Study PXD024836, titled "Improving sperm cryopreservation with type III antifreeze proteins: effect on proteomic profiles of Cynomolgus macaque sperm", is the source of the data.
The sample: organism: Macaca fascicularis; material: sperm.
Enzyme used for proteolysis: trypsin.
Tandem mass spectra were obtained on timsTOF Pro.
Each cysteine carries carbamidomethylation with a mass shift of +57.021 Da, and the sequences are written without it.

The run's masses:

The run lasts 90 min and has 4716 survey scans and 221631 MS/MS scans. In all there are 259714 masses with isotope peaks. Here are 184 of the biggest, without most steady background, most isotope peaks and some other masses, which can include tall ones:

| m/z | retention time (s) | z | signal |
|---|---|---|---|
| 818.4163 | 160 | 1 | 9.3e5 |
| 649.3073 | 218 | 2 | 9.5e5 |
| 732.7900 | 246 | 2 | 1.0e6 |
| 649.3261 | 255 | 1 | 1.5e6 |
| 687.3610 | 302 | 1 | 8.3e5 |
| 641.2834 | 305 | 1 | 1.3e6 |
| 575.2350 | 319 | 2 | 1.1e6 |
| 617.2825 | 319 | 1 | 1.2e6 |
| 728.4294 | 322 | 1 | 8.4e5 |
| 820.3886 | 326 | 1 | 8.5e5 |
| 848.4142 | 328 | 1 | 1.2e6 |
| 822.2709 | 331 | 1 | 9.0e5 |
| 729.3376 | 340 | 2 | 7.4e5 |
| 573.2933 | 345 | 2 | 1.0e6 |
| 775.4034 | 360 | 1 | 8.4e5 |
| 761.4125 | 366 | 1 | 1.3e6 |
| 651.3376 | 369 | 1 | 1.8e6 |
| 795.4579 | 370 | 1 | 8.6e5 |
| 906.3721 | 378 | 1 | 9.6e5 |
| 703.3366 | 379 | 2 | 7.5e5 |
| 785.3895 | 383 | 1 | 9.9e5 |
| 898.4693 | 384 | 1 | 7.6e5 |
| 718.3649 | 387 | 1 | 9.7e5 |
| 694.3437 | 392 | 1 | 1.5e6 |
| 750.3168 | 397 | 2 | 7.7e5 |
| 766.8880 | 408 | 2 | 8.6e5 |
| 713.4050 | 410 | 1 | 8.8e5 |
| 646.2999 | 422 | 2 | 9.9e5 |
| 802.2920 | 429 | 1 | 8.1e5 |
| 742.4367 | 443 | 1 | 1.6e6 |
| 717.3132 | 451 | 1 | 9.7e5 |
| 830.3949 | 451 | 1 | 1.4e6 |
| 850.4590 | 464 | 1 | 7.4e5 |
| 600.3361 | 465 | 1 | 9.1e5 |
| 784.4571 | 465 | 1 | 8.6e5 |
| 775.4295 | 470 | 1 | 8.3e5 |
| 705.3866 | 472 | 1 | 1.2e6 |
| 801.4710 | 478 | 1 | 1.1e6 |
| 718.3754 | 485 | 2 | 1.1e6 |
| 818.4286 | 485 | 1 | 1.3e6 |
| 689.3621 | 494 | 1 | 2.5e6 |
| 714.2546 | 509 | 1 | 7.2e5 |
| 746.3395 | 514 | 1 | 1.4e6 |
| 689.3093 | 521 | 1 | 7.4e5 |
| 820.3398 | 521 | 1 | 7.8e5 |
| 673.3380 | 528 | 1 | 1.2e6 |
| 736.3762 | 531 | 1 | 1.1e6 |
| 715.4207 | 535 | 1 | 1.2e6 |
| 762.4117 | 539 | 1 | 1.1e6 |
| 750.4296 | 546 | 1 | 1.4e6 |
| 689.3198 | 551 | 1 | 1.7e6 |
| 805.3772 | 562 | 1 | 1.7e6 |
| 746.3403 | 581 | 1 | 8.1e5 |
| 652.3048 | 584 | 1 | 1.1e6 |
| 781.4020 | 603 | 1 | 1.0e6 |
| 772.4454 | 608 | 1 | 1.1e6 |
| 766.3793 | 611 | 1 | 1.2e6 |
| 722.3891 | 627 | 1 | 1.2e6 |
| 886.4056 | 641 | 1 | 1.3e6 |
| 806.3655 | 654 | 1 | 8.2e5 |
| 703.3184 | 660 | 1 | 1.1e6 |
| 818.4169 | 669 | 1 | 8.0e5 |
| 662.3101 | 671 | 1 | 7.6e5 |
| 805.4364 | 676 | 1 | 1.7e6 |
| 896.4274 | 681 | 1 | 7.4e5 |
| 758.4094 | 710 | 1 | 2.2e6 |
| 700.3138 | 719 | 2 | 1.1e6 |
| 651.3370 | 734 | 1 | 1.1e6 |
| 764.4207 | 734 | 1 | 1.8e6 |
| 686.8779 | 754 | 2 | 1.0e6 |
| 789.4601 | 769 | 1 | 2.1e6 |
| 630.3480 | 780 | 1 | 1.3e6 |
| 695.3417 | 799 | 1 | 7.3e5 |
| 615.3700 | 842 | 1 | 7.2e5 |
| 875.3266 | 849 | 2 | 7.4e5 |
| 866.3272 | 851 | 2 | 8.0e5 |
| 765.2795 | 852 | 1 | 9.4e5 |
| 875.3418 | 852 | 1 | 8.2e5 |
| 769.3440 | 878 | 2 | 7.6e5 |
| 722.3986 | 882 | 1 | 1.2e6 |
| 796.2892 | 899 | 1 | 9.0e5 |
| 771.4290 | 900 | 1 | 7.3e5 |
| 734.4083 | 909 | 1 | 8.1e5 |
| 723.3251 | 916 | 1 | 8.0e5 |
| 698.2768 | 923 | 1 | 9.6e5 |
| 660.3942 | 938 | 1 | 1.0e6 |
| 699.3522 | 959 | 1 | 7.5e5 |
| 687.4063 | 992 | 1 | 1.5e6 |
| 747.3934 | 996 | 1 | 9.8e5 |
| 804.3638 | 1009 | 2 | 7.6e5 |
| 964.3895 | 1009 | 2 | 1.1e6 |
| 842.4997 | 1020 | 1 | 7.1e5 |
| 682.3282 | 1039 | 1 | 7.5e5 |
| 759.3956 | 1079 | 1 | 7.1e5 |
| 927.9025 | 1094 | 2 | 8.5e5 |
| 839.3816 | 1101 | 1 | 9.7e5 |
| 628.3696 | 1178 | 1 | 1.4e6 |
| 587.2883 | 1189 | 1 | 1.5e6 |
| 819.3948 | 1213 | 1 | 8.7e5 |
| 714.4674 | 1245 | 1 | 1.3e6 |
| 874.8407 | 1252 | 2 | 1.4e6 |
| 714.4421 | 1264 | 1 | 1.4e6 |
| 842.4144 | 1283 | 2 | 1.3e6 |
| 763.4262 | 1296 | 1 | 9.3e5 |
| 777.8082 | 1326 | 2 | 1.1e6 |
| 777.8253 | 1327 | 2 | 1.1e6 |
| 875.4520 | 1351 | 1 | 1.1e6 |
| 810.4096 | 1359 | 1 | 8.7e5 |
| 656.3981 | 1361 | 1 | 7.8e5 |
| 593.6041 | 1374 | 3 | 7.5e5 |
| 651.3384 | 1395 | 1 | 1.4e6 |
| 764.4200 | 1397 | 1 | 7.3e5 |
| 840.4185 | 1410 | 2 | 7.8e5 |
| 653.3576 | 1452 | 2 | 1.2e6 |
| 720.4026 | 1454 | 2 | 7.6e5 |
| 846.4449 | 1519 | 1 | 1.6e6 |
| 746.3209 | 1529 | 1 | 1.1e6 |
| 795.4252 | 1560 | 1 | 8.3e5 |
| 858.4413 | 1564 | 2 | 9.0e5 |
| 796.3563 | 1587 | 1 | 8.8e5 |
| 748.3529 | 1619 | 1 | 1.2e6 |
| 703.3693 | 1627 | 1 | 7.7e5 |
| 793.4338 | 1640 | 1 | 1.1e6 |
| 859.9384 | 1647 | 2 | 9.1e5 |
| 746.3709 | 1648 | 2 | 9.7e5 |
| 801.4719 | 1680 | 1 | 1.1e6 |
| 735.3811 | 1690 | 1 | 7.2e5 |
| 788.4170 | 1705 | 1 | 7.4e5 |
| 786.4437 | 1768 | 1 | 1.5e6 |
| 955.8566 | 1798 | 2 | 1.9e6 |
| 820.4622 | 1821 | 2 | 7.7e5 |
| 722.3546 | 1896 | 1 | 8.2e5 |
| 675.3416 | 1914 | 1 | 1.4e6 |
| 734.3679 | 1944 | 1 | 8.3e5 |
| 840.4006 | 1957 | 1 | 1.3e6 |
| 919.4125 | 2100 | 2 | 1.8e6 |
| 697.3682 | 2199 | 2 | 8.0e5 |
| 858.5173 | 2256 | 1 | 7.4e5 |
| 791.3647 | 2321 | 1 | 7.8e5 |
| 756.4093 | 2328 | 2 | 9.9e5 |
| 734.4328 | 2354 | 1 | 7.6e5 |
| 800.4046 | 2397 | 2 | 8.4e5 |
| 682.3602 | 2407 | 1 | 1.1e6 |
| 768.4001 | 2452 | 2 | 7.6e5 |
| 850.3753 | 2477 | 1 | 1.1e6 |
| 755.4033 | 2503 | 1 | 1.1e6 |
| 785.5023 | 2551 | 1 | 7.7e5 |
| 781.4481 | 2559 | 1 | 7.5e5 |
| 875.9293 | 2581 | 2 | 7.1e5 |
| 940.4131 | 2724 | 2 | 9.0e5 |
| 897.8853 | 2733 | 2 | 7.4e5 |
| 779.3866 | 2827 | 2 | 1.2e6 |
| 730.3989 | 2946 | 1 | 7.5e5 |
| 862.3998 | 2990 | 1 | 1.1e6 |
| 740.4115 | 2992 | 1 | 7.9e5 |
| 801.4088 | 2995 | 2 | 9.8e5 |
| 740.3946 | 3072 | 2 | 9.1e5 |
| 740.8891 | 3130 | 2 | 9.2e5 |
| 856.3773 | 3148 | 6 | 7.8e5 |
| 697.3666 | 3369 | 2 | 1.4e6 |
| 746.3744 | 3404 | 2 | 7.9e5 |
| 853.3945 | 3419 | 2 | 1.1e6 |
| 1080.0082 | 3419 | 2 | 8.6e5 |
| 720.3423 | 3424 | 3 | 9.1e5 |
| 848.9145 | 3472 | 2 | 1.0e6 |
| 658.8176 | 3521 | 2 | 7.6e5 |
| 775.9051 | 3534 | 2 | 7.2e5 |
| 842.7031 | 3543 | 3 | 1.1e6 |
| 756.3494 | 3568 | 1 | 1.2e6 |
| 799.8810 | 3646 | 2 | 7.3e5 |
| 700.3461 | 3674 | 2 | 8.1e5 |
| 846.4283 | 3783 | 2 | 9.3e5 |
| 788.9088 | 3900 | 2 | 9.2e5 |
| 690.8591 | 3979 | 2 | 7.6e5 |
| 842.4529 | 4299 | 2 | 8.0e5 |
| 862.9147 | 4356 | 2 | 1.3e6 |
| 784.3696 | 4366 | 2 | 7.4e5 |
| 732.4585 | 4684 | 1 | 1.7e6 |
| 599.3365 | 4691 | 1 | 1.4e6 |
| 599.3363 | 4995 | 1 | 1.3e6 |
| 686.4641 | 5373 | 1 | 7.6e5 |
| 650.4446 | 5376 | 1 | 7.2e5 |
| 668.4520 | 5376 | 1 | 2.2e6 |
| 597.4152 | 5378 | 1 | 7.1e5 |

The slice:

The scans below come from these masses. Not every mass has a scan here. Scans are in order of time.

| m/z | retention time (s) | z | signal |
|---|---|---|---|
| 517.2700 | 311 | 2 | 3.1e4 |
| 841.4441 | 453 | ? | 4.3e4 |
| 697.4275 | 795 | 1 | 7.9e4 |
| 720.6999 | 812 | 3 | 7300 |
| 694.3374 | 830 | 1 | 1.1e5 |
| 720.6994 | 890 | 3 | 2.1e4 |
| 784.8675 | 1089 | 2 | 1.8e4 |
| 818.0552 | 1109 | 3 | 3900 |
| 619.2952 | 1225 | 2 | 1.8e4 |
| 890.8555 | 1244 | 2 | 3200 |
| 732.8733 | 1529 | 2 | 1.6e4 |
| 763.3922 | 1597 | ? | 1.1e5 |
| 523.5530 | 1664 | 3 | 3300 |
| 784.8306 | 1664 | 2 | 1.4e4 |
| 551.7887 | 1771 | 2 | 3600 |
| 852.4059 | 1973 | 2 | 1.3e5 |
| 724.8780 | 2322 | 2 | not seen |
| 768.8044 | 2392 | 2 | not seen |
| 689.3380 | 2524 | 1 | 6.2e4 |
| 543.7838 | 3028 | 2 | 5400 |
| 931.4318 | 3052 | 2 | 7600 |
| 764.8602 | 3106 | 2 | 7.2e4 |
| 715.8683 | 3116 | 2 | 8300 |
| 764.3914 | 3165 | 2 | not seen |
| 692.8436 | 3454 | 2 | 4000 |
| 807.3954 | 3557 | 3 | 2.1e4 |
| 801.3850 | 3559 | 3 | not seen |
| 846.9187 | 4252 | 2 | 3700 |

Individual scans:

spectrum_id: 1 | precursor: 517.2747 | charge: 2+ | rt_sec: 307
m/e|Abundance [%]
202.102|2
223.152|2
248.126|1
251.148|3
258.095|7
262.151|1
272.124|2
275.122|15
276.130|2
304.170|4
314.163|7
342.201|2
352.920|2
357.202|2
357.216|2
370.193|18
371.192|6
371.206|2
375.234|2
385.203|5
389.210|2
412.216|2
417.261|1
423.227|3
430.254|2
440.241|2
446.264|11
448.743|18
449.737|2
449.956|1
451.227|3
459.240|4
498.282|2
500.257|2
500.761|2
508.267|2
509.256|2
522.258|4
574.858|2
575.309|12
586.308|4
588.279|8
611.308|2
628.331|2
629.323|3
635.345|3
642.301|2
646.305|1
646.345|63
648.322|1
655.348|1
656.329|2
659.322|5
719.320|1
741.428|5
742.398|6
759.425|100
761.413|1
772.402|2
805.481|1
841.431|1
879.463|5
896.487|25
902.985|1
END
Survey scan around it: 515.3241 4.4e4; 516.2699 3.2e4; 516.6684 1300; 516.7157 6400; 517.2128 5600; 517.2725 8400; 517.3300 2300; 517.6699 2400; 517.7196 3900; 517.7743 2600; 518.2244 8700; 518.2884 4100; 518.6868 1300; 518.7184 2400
Suggested sequence: HHLAEAISR
How sure: 0.99
Other possibilities: none
Peaks accounted for:
y2 262.151
y3 375.234
y4 446.264
y5 575.309
y6 646.345
y7 759.425
y8 896.487
y8^2+ 448.743
b2 275.122
b4 459.240
b5 588.279
b6 659.322
b7 772.402
y3-H2O 357.216
y6-H2O 628.331
y6-NH3 629.323
y7-H2O 741.428
y7-NH3 742.398
y7-H2O^2+ 371.206
y8-NH3 879.463
y8-NH3^2+ 440.241
b3-H2O 370.193
b8-H2O 841.431
precursor-H2O^2+ 508.267
int HL-CO 223.152
int HL 251.148
int LAEA 385.203
int HLAE 451.227

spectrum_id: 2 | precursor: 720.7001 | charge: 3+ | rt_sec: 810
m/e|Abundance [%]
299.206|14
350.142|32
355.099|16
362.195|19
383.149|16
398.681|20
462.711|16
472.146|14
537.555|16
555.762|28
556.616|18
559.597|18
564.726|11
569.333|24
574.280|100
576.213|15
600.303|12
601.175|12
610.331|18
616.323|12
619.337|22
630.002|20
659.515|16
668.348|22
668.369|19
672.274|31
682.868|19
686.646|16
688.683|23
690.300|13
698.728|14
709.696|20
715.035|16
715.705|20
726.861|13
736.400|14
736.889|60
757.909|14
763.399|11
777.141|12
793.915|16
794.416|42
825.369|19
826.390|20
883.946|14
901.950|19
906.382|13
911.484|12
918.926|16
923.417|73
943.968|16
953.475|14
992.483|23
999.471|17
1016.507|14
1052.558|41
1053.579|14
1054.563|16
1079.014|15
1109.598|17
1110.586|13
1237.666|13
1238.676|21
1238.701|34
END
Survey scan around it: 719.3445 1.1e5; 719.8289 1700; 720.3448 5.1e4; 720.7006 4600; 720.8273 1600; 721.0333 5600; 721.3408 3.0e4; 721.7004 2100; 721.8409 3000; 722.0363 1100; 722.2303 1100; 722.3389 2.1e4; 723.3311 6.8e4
Suggested sequence: none found

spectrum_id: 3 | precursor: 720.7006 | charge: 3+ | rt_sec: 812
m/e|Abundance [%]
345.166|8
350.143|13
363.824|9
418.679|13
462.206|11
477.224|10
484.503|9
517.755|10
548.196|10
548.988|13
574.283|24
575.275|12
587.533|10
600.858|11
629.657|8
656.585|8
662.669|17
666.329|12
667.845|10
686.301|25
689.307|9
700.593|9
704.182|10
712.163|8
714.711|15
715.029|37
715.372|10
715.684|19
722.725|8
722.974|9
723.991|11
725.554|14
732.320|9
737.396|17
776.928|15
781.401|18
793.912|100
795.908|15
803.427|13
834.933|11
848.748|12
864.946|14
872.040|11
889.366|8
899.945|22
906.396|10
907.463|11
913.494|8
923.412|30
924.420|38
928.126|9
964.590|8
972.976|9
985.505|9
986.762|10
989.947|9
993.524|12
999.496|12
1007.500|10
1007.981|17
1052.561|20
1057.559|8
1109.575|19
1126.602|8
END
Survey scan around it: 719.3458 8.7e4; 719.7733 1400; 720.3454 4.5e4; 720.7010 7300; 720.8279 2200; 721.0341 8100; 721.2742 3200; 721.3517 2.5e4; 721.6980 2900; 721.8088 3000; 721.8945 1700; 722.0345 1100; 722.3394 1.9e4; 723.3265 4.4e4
Suggested sequence: ASN(deam)GLRPEILGKPHDPDSQK
How sure: 0.75
Other possibilities: none
Peaks accounted for:
y4 477.224
y5 574.283
y6 689.307
y8 923.412
y8^2+ 462.206
y12^2+ 667.845
b10 1052.561
b11 1109.575
b15^2+ 793.912
b17^2+ 899.945
b19^2+ 1007.500
y8-NH3 906.396
y9-NH3^2+ 517.755
precursor-H2O^3+ 714.711
precursor-NH3^3+ 715.029
int PHD 350.143

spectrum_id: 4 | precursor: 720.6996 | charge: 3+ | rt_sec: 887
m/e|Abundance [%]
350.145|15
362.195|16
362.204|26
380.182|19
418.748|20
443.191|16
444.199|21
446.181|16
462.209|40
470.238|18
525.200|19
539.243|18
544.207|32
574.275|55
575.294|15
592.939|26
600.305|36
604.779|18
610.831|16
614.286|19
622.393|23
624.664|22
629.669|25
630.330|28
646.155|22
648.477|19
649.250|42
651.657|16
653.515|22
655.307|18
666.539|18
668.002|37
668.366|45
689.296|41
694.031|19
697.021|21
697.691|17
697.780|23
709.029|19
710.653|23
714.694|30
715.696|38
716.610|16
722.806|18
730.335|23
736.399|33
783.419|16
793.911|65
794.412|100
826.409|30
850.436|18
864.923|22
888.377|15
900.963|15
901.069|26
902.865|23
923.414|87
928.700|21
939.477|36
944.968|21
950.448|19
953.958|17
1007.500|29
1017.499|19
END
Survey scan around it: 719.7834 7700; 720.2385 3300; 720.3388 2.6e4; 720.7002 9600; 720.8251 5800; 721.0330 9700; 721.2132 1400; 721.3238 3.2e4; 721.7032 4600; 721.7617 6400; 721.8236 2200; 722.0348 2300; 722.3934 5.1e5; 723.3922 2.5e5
Suggested sequence: ASN(deam)GLRPEILGKPHDPDSQK
How sure: 0.85
Other possibilities: none
Peaks accounted for:
y3 362.204
y5 574.275
y6 689.296
y8 923.414
y8^2+ 462.209
y17^3+ 629.669
y19^3+ 697.021
b5 444.199
b6 600.305
b8 826.409
b9 939.477
b9^2+ 470.238
b14^2+ 736.399
b15^2+ 793.911
b19^2+ 1007.500
y15-NH3^2+ 850.436
b12-NH3^2+ 610.831
precursor-H2O^3+ 714.694
int PHD 350.145
int PHDPDS 649.250
b15^2+ isotope 794.412

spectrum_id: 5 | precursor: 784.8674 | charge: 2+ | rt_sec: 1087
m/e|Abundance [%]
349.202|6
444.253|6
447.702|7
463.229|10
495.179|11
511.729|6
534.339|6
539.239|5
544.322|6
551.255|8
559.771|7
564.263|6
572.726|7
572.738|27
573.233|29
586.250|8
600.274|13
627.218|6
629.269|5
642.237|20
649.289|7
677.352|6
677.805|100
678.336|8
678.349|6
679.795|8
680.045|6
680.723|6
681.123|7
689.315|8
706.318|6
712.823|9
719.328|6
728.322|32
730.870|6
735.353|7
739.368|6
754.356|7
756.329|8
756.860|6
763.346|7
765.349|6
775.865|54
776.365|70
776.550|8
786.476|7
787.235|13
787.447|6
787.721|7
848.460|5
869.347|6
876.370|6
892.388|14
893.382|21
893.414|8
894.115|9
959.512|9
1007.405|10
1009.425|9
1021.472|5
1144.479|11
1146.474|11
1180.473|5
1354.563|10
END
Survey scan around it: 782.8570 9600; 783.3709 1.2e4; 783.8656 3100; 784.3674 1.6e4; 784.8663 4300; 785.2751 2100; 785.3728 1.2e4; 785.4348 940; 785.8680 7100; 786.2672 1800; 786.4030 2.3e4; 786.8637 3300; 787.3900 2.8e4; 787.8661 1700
Suggested sequence: LTPIHDHIFCCR
How sure: 0.99
Other possibilities: none
Peaks accounted for:
y3 495.179
y4 642.237
y6 892.388
y7 1007.405
y8 1144.479
y8^2+ 572.738
y9^2+ 629.269
y10^2+ 677.805
y11^2+ 728.322
b6 677.352
y11-H2O^2+ 719.328
b5-H2O 544.322
precursor-H2O^2+ 775.865
precursor-NH3^2+ 776.365
int PIHD 463.229

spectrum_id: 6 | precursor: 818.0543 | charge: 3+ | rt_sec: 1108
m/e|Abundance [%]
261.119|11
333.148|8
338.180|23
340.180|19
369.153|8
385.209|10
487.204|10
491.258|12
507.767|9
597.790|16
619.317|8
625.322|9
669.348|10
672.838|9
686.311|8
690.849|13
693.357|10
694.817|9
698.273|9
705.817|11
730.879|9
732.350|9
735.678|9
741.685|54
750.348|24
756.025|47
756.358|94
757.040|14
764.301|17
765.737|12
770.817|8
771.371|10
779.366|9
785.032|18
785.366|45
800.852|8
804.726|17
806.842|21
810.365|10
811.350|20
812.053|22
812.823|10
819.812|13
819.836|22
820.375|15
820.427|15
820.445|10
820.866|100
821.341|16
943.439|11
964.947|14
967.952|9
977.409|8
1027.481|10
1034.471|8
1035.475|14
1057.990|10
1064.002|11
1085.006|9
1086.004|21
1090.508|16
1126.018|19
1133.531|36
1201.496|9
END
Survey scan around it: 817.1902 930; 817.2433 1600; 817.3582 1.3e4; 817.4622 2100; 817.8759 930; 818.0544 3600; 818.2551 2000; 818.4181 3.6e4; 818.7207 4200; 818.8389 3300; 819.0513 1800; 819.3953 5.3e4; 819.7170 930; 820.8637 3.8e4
Suggested sequence: unknown

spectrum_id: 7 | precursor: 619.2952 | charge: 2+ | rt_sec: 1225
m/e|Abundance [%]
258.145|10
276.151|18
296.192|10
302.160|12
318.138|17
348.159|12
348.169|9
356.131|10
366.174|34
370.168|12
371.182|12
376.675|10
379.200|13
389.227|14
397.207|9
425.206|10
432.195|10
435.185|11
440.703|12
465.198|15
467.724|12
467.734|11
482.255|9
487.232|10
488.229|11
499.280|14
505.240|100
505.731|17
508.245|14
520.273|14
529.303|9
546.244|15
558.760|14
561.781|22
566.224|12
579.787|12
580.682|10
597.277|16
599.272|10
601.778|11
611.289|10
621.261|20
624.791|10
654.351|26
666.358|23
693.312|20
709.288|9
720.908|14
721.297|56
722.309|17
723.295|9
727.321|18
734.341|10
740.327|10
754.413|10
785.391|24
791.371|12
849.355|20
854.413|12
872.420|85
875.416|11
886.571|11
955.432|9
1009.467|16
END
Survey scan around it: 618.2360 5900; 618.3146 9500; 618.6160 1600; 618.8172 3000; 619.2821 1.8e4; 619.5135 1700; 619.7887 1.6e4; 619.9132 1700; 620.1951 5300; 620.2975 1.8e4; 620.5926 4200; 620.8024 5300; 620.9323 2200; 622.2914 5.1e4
Suggested sequence: DIHSMHQLEK
How sure: 0.99
Other possibilities: none
Peaks accounted for:
y2 276.151
y3 389.227
y5 654.351
y6 785.391
y7 872.420
y8 1009.467
y8^2+ 505.240
y9^2+ 561.781
b3 366.174
b6 721.297
b7 849.355
b9^2+ 546.244
y2-H2O 258.145
y4-H2O 499.280
y7-H2O 854.413
b3-H2O 348.169
b4-H2O 435.185
b5-H2O 566.224
int HSM 356.131
int HQLE 508.245

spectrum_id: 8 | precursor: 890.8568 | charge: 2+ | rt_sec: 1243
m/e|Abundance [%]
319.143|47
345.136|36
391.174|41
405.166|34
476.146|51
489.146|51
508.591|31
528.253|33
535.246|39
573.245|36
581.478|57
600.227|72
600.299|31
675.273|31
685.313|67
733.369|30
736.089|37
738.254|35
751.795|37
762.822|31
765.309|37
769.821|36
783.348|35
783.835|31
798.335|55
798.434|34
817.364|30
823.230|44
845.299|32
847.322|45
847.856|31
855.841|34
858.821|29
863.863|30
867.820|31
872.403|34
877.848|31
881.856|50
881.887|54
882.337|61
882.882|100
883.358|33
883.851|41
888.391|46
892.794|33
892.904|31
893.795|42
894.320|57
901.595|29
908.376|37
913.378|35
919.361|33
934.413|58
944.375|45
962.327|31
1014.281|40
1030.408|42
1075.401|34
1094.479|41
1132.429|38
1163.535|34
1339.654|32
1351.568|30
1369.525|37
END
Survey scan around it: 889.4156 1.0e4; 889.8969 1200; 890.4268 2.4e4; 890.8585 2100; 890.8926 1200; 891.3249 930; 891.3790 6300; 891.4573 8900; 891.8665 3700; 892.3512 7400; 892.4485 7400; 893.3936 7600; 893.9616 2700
Suggested sequence: none found

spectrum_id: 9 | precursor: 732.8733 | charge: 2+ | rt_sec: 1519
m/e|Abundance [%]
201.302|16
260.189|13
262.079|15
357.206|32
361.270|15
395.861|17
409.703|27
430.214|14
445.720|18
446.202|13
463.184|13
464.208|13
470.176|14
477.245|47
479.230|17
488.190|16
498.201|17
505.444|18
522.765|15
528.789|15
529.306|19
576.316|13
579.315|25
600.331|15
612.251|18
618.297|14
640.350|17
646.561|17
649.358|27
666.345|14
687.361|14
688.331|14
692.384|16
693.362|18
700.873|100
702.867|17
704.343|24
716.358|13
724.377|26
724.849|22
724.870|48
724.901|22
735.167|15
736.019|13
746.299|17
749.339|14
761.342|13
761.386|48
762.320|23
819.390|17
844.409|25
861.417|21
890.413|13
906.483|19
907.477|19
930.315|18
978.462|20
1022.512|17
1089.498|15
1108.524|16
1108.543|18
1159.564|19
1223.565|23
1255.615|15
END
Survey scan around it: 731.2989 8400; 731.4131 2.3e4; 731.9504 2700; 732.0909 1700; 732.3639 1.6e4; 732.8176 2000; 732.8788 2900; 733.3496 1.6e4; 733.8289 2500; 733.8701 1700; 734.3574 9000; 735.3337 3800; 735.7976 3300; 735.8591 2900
Suggested sequence: KIDSLM(ox)NAVGCLK
How sure: 0.99
Other possibilities: none
Peaks accounted for:
y4 477.245
y5 576.316
y7 761.386
y10 1108.543
y11 1223.565
b3 357.206
b7^2+ 409.703
y8-NH3^2+ 446.202
y11-CH4SO 1159.564
precursor-CH4SO^2+ 700.873
precursor-NH3^2+ 724.377

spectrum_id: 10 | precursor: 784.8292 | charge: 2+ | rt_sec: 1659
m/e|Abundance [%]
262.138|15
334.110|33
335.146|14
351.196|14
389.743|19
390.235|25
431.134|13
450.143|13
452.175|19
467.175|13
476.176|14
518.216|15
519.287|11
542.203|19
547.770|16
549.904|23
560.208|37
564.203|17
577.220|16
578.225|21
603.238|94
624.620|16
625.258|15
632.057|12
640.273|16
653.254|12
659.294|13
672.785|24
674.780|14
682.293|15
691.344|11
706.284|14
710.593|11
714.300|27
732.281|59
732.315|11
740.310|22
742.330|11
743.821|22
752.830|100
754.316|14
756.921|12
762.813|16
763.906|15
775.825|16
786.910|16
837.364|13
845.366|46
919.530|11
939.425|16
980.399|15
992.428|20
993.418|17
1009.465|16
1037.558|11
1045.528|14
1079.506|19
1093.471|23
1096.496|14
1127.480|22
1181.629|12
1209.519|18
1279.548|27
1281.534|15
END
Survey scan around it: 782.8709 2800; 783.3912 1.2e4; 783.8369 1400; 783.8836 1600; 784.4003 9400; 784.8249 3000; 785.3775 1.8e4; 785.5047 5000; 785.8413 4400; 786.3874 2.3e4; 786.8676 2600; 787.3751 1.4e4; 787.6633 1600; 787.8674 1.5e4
Suggested sequence: AAM(ox)ADTFLEHMCR
How sure: 0.99
Other possibilities: none
Peaks accounted for:
y2 335.146
y4 603.238
y5 732.281
y6 845.366
y7 992.428
y8 1093.471
y10 1279.548
y10^2+ 640.273
b5 476.176
b6 577.220
b8 837.364
y12-H2O^2+ 740.310
b7-H2O 706.284
precursor-CH4SO^2+ 752.830
precursor-H2O^2+ 775.825

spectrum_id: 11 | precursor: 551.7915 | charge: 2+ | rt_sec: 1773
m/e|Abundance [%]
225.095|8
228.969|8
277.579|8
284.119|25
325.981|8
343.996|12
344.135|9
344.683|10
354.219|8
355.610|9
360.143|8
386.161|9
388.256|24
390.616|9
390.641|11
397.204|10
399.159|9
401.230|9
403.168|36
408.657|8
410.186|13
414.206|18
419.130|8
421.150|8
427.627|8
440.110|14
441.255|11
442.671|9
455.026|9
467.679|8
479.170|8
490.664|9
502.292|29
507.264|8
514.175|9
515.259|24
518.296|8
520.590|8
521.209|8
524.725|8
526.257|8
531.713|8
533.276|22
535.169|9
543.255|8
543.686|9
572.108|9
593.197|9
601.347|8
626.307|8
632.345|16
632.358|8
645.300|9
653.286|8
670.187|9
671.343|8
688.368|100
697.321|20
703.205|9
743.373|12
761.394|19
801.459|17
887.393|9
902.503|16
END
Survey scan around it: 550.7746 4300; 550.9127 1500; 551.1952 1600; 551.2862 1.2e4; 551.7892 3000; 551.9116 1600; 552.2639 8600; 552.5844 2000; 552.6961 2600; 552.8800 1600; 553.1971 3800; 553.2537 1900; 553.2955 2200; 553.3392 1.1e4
Suggested sequence: AETLWNIQK
How sure: 0.99
Other possibilities: none
Peaks accounted for:
y3 388.256
y4 502.292
y5 688.368
y5^2+ 344.683
y6 801.459
y6^2+ 401.230
y7 902.503
y5-NH3 671.343
y8-H2O^2+ 507.264
b3-H2O 284.119
b4-H2O 397.204
b6-H2O 697.321
int LWN 414.206
int TLWN 515.259

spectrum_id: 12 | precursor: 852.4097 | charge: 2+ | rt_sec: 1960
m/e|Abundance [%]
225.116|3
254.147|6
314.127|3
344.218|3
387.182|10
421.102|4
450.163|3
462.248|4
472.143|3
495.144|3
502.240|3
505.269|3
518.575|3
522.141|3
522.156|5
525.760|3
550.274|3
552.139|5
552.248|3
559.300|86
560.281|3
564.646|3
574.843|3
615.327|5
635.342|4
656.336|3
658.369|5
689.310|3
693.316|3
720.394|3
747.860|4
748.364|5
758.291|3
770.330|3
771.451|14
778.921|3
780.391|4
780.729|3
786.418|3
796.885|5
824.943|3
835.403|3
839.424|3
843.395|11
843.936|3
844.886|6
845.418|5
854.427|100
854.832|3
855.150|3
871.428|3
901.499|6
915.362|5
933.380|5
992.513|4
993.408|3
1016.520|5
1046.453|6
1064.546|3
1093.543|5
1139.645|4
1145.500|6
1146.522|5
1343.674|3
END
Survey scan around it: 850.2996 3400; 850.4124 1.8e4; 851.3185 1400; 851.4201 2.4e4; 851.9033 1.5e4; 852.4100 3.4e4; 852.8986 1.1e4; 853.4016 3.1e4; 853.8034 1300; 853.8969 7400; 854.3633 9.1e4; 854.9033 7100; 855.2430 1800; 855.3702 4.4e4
Suggested sequence: ASIDSSQDELVPTDVK
How sure: 0.90
Other possibilities: none
Peaks accounted for:
y4 462.248
y5 559.300
y6 658.369
y7 771.451
b4 387.182
b7 689.310
b9 933.380
b10 1046.453
b11 1145.500
b3-H2O 254.147
b9-H2O 915.362
precursor-H2O^2+ 843.395

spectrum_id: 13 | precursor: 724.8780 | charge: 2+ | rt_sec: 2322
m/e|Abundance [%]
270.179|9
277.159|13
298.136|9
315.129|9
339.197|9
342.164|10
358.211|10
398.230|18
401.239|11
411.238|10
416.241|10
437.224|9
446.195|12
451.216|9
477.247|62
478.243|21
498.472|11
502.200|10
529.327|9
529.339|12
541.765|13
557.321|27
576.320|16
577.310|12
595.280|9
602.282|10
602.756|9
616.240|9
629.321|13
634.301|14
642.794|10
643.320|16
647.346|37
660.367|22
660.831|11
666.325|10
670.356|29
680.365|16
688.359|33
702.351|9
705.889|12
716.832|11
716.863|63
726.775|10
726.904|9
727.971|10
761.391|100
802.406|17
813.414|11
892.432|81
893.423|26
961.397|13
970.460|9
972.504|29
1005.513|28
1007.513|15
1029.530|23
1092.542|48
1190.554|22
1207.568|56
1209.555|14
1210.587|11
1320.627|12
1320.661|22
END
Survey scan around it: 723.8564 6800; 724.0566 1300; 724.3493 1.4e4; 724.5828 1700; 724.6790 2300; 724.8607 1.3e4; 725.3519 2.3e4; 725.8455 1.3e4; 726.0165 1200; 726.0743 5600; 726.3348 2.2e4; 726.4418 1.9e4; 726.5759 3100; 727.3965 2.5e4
Compared with scan 9, this peptide measures about 15.99 Da lighter. Recurring here: scan 9's y4, y5 and y7. Shifted by that mass: scan 9's y10 to 1092.542, y11 to 1207.568.
Suggested sequence: KIDSLMNAVGCLK
How sure: 0.99
Other possibilities: none
Peaks accounted for:
y4 477.247
y5 576.320
y6 647.346
y7 761.391
y8 892.432
y9 1005.513
y10 1092.542
y11 1207.568
y12 1320.661
y12^2+ 660.831
b5 557.321
b6 688.359
b7 802.406
b8^2+ 437.224
b9 972.504
b10 1029.530
b11^2+ 595.280
y11-NH3 1190.554
b3-H2O 339.197
b6-H2O 670.356
b9-NH3^2+ 478.243
b12-NH3^2+ 643.320
a5 529.327
a6 660.367

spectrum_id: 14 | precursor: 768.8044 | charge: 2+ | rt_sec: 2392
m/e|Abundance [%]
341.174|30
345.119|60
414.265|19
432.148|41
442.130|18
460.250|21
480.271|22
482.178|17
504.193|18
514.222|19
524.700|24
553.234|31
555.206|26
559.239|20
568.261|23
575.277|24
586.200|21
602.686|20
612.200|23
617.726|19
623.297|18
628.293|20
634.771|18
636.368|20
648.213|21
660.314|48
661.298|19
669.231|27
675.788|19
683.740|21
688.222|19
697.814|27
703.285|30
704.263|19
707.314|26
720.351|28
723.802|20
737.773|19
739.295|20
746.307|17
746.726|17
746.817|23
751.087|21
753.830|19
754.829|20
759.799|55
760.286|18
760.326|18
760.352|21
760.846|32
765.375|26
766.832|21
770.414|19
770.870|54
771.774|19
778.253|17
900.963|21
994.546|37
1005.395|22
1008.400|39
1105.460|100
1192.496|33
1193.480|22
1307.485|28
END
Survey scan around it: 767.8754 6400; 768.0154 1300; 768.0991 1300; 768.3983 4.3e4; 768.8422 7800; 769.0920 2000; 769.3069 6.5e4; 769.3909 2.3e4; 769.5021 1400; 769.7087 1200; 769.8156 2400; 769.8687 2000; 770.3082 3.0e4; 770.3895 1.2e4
Suggested sequence: PSCSPSCWDLDGR
How sure: 0.50
Other possibilities: none
Peaks accounted for:
y4 460.250
y5 575.277
y8 1008.400
y9 1105.460
y9^2+ 553.234
y10 1192.496
b3 345.119
b4 432.148
precursor-H2O^2+ 759.799
precursor-NH3^2+ 760.286

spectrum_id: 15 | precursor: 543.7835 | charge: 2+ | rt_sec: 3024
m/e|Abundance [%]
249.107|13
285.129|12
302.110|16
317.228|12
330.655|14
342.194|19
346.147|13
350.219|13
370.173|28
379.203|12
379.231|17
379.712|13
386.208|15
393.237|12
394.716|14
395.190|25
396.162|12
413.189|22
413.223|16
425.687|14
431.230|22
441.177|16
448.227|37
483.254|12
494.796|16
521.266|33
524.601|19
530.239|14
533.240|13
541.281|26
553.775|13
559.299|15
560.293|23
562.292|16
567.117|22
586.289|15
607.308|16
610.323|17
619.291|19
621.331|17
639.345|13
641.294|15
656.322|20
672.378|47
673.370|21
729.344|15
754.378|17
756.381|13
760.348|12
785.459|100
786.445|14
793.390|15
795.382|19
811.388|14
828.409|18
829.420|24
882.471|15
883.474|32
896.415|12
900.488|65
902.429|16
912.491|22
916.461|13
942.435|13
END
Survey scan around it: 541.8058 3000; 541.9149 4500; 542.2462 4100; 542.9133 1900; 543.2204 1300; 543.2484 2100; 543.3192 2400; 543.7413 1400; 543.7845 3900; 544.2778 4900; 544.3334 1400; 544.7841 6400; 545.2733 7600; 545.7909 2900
Suggested sequence: WDLLQHFK
How sure: 0.99
Other possibilities: none
Peaks accounted for:
y3 431.230
y4 559.299
y5 672.378
y6 785.459
y6^2+ 393.237
y7 900.488
b2 302.110
b6 793.390
y3-H2O 413.223
y4-H2O 541.281
y7-H2O 882.471
y7-NH3 883.474
int QHF 413.189

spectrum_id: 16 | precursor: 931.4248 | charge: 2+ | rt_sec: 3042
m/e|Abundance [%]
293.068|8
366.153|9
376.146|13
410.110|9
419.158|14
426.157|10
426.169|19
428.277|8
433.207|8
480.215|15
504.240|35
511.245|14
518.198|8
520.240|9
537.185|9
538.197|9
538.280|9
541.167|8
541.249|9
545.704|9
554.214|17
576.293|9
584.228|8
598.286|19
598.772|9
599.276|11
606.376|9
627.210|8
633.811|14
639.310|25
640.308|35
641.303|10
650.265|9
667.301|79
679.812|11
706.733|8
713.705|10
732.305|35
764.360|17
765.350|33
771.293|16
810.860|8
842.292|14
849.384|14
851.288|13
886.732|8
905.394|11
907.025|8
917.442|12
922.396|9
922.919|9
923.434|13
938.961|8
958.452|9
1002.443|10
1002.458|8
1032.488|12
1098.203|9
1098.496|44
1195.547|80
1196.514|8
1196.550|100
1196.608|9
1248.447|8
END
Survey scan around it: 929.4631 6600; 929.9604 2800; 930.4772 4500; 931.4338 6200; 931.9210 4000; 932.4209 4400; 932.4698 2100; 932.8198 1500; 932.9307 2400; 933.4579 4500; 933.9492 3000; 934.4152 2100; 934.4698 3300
Suggested sequence: LQFDYPPPATPHCTAF
How sure: 0.85
Other possibilities: none
Peaks accounted for:
y6 732.305
y10 1098.496
y11 1195.547
y11^2+ 598.286
y12^2+ 679.812
y14^2+ 810.860
b4 504.240
b5 667.301
b6 764.360
b8 958.452
b5-NH3 650.265
a5 639.310
precursor-NH3^2+ 922.919
int DYP 376.146
y11 isotope 1196.550

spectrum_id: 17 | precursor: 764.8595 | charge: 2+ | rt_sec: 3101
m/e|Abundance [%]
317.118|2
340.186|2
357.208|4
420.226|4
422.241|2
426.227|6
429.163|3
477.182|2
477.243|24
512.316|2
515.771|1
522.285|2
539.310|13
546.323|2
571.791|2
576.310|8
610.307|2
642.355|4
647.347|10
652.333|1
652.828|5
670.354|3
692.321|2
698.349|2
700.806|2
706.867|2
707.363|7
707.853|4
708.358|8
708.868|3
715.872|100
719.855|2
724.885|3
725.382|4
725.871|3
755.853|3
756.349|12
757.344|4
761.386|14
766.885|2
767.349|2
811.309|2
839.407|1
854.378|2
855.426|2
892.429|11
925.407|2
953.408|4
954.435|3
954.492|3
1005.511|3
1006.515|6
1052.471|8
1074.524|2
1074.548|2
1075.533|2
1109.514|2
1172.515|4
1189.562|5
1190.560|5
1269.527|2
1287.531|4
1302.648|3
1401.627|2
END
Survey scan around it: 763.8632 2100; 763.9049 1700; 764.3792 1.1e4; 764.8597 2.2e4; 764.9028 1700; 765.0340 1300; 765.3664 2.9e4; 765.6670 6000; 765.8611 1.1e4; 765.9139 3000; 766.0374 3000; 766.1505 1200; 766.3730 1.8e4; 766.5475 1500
Against scan 13, the neutral mass is about 79.96 Da heavier. The peaks in common include that scan's y4, y5, y6, y7, y8 and y9. Shifted by that mass, divided by the ion's charge: scan 13's b9 to 1052.471, y10 to 1172.515, y11 to 1287.531, y12^2+ to 700.806.
Suggested sequence: KIDS(ph)LMNAVGCLK
How sure: 0.99
Other possibilities: none
Peaks accounted for:
y3 420.226
y4 477.243
y5 576.310
y6 647.347
y7 761.386
y8 892.429
y9 1005.511
y10 1172.515
y11 1287.531
y12^2+ 700.806
b3 357.208
b8 953.408
b9 1052.471
b11 1269.527
y10-H3PO4 1074.548
y11-H3PO4 1189.562
y12-H3PO4 1302.648
b3-NH3 340.186
b4-H3PO4 426.227
b5-H3PO4 539.310
b6-H3PO4 670.354
b8-H3PO4 855.426
b9-H3PO4 954.492
a8 925.407
precursor-H3PO4^2+ 715.872
precursor-H2O^2+ 755.853
precursor-NH3^2+ 756.349
y11-H3PO4 isotope 1190.560

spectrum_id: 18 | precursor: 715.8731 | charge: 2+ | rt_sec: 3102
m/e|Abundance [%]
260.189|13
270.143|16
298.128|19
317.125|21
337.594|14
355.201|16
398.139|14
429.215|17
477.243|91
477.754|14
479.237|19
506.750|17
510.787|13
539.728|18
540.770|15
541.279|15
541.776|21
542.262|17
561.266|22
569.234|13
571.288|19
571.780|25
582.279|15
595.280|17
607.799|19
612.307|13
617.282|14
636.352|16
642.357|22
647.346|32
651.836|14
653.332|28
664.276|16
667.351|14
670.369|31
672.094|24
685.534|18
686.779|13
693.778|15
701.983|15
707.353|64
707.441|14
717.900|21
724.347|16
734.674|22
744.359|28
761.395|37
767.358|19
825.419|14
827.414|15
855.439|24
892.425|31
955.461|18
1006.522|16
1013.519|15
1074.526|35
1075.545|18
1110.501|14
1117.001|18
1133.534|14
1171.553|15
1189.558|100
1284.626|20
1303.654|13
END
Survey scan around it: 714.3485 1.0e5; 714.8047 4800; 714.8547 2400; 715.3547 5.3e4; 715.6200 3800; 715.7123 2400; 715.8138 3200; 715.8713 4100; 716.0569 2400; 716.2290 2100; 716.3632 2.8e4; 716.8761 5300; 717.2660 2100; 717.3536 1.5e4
Against scan 13, the neutral mass is about 18.01 Da lighter. Shared peaks include scan 13's y4, y6, y7 and y8. Moved by the same mass, divided by the ion's charge: scan 13's y10 to 1074.526, y11 to 1189.558, y12^2+ to 651.836.
Suggested sequence: KIDS(-h2o)LMNAVGCLK
How sure: 0.85
Other possibilities: none
Peaks accounted for:
y2 260.189
y4 477.243
y6 647.346
y7 761.395
y8 892.425
y10 1074.526
y11 1189.558
y11^2+ 595.280
y12^2+ 651.836
b6 670.369
b8 855.439
b9^2+ 477.754
b11 1171.553
b12 1284.626
y7-NH3 744.359
b6-NH3 653.332
b7-NH3 767.358
a6 642.357
precursor-NH3^2+ 707.353
int MNA 317.125

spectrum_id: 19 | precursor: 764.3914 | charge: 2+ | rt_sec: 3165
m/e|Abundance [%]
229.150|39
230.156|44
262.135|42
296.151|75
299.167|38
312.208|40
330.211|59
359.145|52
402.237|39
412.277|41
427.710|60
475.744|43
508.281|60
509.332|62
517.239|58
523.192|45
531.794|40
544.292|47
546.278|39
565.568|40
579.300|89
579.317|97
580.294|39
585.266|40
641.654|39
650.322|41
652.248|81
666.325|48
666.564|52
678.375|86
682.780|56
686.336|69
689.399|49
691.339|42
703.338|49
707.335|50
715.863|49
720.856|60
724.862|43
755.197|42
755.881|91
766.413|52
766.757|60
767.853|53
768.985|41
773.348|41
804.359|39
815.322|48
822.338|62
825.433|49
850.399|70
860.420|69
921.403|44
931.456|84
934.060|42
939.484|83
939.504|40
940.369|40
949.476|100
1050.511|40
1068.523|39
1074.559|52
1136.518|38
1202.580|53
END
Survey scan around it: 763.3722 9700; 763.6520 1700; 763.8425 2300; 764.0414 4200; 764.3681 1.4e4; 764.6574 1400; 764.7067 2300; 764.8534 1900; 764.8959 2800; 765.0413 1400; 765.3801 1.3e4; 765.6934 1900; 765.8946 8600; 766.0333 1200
Suggested sequence: KTVMENFVAFVDK
How sure: 0.99
Other possibilities: none
Peaks accounted for:
y2 262.135
y4 508.281
y5 579.317
y6 678.375
y7 825.433
y8 939.484
y9 1068.523
b6 703.338
b7 850.399
b8 949.476
b12^2+ 691.339
y9-H2O 1050.511
b8-H2O 931.456
precursor-NH3^2+ 755.881

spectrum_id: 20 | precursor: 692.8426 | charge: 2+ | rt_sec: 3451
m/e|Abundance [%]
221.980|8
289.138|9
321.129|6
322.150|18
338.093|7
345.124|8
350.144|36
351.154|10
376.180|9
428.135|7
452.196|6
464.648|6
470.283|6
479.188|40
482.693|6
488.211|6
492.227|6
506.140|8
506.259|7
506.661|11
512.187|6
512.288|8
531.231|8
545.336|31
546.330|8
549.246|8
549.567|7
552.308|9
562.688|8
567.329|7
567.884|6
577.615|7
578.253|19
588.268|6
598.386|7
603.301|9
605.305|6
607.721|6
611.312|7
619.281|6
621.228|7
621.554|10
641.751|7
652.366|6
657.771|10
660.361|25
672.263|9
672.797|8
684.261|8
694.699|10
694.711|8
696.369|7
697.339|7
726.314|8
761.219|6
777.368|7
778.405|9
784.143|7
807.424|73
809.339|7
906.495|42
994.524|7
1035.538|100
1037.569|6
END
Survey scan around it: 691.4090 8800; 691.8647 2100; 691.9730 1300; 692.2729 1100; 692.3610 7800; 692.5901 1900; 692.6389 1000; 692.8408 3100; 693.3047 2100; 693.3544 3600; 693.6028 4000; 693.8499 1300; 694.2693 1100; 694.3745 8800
Suggested sequence: YWEVFDGTVIR
How sure: 0.99
Other possibilities: none
Peaks accounted for:
y5 545.336
y6 660.361
y7 807.424
y8 906.495
y9 1035.538
y10^2+ 611.312
b2 350.144
b3 479.188
b4 578.253
a2 322.150
int EVF 376.180

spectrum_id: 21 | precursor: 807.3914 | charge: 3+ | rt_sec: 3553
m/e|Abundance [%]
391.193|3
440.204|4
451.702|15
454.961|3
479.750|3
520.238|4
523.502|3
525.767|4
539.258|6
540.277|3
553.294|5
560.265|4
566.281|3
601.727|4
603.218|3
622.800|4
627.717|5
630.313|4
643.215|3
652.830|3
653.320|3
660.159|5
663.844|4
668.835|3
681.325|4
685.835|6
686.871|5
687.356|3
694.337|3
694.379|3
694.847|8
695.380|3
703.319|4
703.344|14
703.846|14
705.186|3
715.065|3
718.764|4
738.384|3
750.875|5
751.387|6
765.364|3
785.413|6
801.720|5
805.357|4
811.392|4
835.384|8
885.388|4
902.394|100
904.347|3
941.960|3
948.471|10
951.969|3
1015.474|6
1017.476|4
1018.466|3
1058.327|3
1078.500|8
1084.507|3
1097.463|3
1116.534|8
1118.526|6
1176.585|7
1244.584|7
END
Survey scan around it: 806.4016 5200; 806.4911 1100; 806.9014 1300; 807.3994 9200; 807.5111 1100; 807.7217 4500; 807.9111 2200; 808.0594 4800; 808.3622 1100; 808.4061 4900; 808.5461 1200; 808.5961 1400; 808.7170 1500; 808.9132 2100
Suggested sequence: KDEFPFALEVQTLPQTCDGPK
How sure: 0.90
Other possibilities: none
Peaks accounted for:
y7 805.357
y8 902.394
y8^2+ 451.702
y9 1015.474
y10 1116.534
y11 1244.584
y11^2+ 622.800
b4 520.238
b7 835.384
b8 948.471
b9^2+ 539.258
b10 1176.585
b11^2+ 652.830
b12^2+ 703.344
y8-NH3 885.388
y17-H2O^2+ 941.960
b12-H2O^2+ 694.337
b12-NH3^2+ 694.847
b13-H2O^2+ 750.875
b13-NH3^2+ 751.387
precursor-NH3^3+ 801.720
b12^2+ isotope 703.846

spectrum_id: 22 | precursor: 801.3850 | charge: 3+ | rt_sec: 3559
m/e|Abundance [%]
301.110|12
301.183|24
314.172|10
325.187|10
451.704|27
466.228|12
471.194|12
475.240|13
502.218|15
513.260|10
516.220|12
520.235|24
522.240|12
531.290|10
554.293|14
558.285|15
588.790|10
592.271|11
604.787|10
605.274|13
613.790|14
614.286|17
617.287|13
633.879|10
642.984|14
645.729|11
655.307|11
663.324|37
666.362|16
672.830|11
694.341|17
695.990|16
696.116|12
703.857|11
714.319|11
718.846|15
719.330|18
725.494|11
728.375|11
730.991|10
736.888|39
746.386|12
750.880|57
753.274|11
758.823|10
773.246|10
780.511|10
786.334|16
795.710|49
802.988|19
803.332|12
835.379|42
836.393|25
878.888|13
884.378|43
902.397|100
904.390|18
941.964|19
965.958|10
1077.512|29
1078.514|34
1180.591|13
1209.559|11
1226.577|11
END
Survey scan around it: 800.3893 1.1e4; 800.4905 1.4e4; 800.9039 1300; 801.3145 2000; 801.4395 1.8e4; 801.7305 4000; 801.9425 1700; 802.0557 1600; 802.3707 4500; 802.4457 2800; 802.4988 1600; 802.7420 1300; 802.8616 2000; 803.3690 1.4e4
Suggested sequence: KDEFPFALEVQT(-h2o)LPQTCDGPK
How sure: 0.40
Other possibilities: none
Peaks accounted for:
y3 301.183
y8 902.397
y8^2+ 451.704
y11 1226.577
y11^2+ 613.790
y12^2+ 663.324
y17^2+ 941.964
b4 520.235
b5 617.287
b7 835.379
b9 1077.512
b10^2+ 588.790
b12^2+ 694.341
b13^2+ 750.880
y8-H2O 884.378
y11-NH3 1209.559
y11-H2O^2+ 604.787
y11-NH3^2+ 605.274
y13-H2O^2+ 718.846
y13-NH3^2+ 719.330
b4-H2O 502.218
b8-NH3^2+ 466.228
precursor-NH3^3+ 795.710
int QT(-h2o)L 325.187
int PFALE 558.285
y11^2+ isotope 614.286
b9 isotope 1078.514

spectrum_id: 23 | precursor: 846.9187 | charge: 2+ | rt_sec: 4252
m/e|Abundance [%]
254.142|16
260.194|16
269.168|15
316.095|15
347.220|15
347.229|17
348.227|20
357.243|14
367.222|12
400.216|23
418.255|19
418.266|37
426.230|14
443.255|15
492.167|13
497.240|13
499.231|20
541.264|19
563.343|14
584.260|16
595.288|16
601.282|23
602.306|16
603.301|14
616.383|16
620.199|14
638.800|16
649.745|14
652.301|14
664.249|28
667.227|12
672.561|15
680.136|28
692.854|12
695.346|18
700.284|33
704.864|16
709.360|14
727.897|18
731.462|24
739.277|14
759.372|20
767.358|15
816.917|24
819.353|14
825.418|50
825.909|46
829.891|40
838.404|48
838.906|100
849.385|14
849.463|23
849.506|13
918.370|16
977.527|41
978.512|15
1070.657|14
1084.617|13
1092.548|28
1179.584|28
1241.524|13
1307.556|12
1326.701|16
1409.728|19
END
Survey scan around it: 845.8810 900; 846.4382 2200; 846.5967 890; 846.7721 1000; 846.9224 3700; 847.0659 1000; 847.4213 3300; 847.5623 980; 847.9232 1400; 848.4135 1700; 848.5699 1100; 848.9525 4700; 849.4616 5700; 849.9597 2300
Suggested sequence: K(carb)DLNSDMDSILASLK
How sure: 0.90
Other possibilities: none
Peaks accounted for:
y2 260.194
y3 347.229
y4 418.266
y7 731.462
y9 977.527
y10 1092.548
y11 1179.584
b3 400.216
b5 601.282
y12-NH3^2+ 638.800
y13-NH3^2+ 695.346
b4-NH3 497.240
b5-NH3 584.260
precursor-NH3^2+ 838.404

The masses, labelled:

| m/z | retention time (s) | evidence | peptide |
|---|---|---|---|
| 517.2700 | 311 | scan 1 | HHLAEAISR |
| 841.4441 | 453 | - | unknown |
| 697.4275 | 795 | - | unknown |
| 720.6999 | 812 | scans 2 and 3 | ASN(deam)GLRPEILGKPHDPDSQK (uncertain) |
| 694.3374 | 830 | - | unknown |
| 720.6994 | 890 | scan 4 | ASN(deam)GLRPEILGKPHDPDSQK |
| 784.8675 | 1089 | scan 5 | LTPIHDHIFCCR |
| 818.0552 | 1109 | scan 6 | unknown |
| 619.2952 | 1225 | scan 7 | DIHSMHQLEK |
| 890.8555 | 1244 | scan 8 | unknown |
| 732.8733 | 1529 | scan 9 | KIDSLM(ox)NAVGCLK |
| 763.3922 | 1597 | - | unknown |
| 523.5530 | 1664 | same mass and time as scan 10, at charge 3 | AAM(ox)ADTFLEHMCR |
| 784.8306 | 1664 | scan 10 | AAM(ox)ADTFLEHMCR |
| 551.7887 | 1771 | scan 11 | AETLWNIQK |
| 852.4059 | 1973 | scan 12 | ASIDSSQDELVPTDVK |
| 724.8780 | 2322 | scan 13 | KIDSLMNAVGCLK |
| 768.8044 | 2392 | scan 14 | PSCSPSCWDLDGR (uncertain) |
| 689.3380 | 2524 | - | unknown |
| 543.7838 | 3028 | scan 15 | WDLLQHFK |
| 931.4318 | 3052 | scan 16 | LQFDYPPPATPHCTAF |
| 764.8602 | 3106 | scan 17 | KIDS(ph)LMNAVGCLK |
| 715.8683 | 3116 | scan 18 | KIDS(-h2o)LMNAVGCLK |
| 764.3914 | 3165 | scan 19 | KTVMENFVAFVDK |
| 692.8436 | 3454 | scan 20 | YWEVFDGTVIR |
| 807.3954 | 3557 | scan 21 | KDEFPFALEVQTLPQTCDGPK |
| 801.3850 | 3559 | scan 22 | KDEFPFALEVQT(-h2o)LPQTCDGPK (only a guess) |
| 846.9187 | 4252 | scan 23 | K(carb)DLNSDMDSILASLK |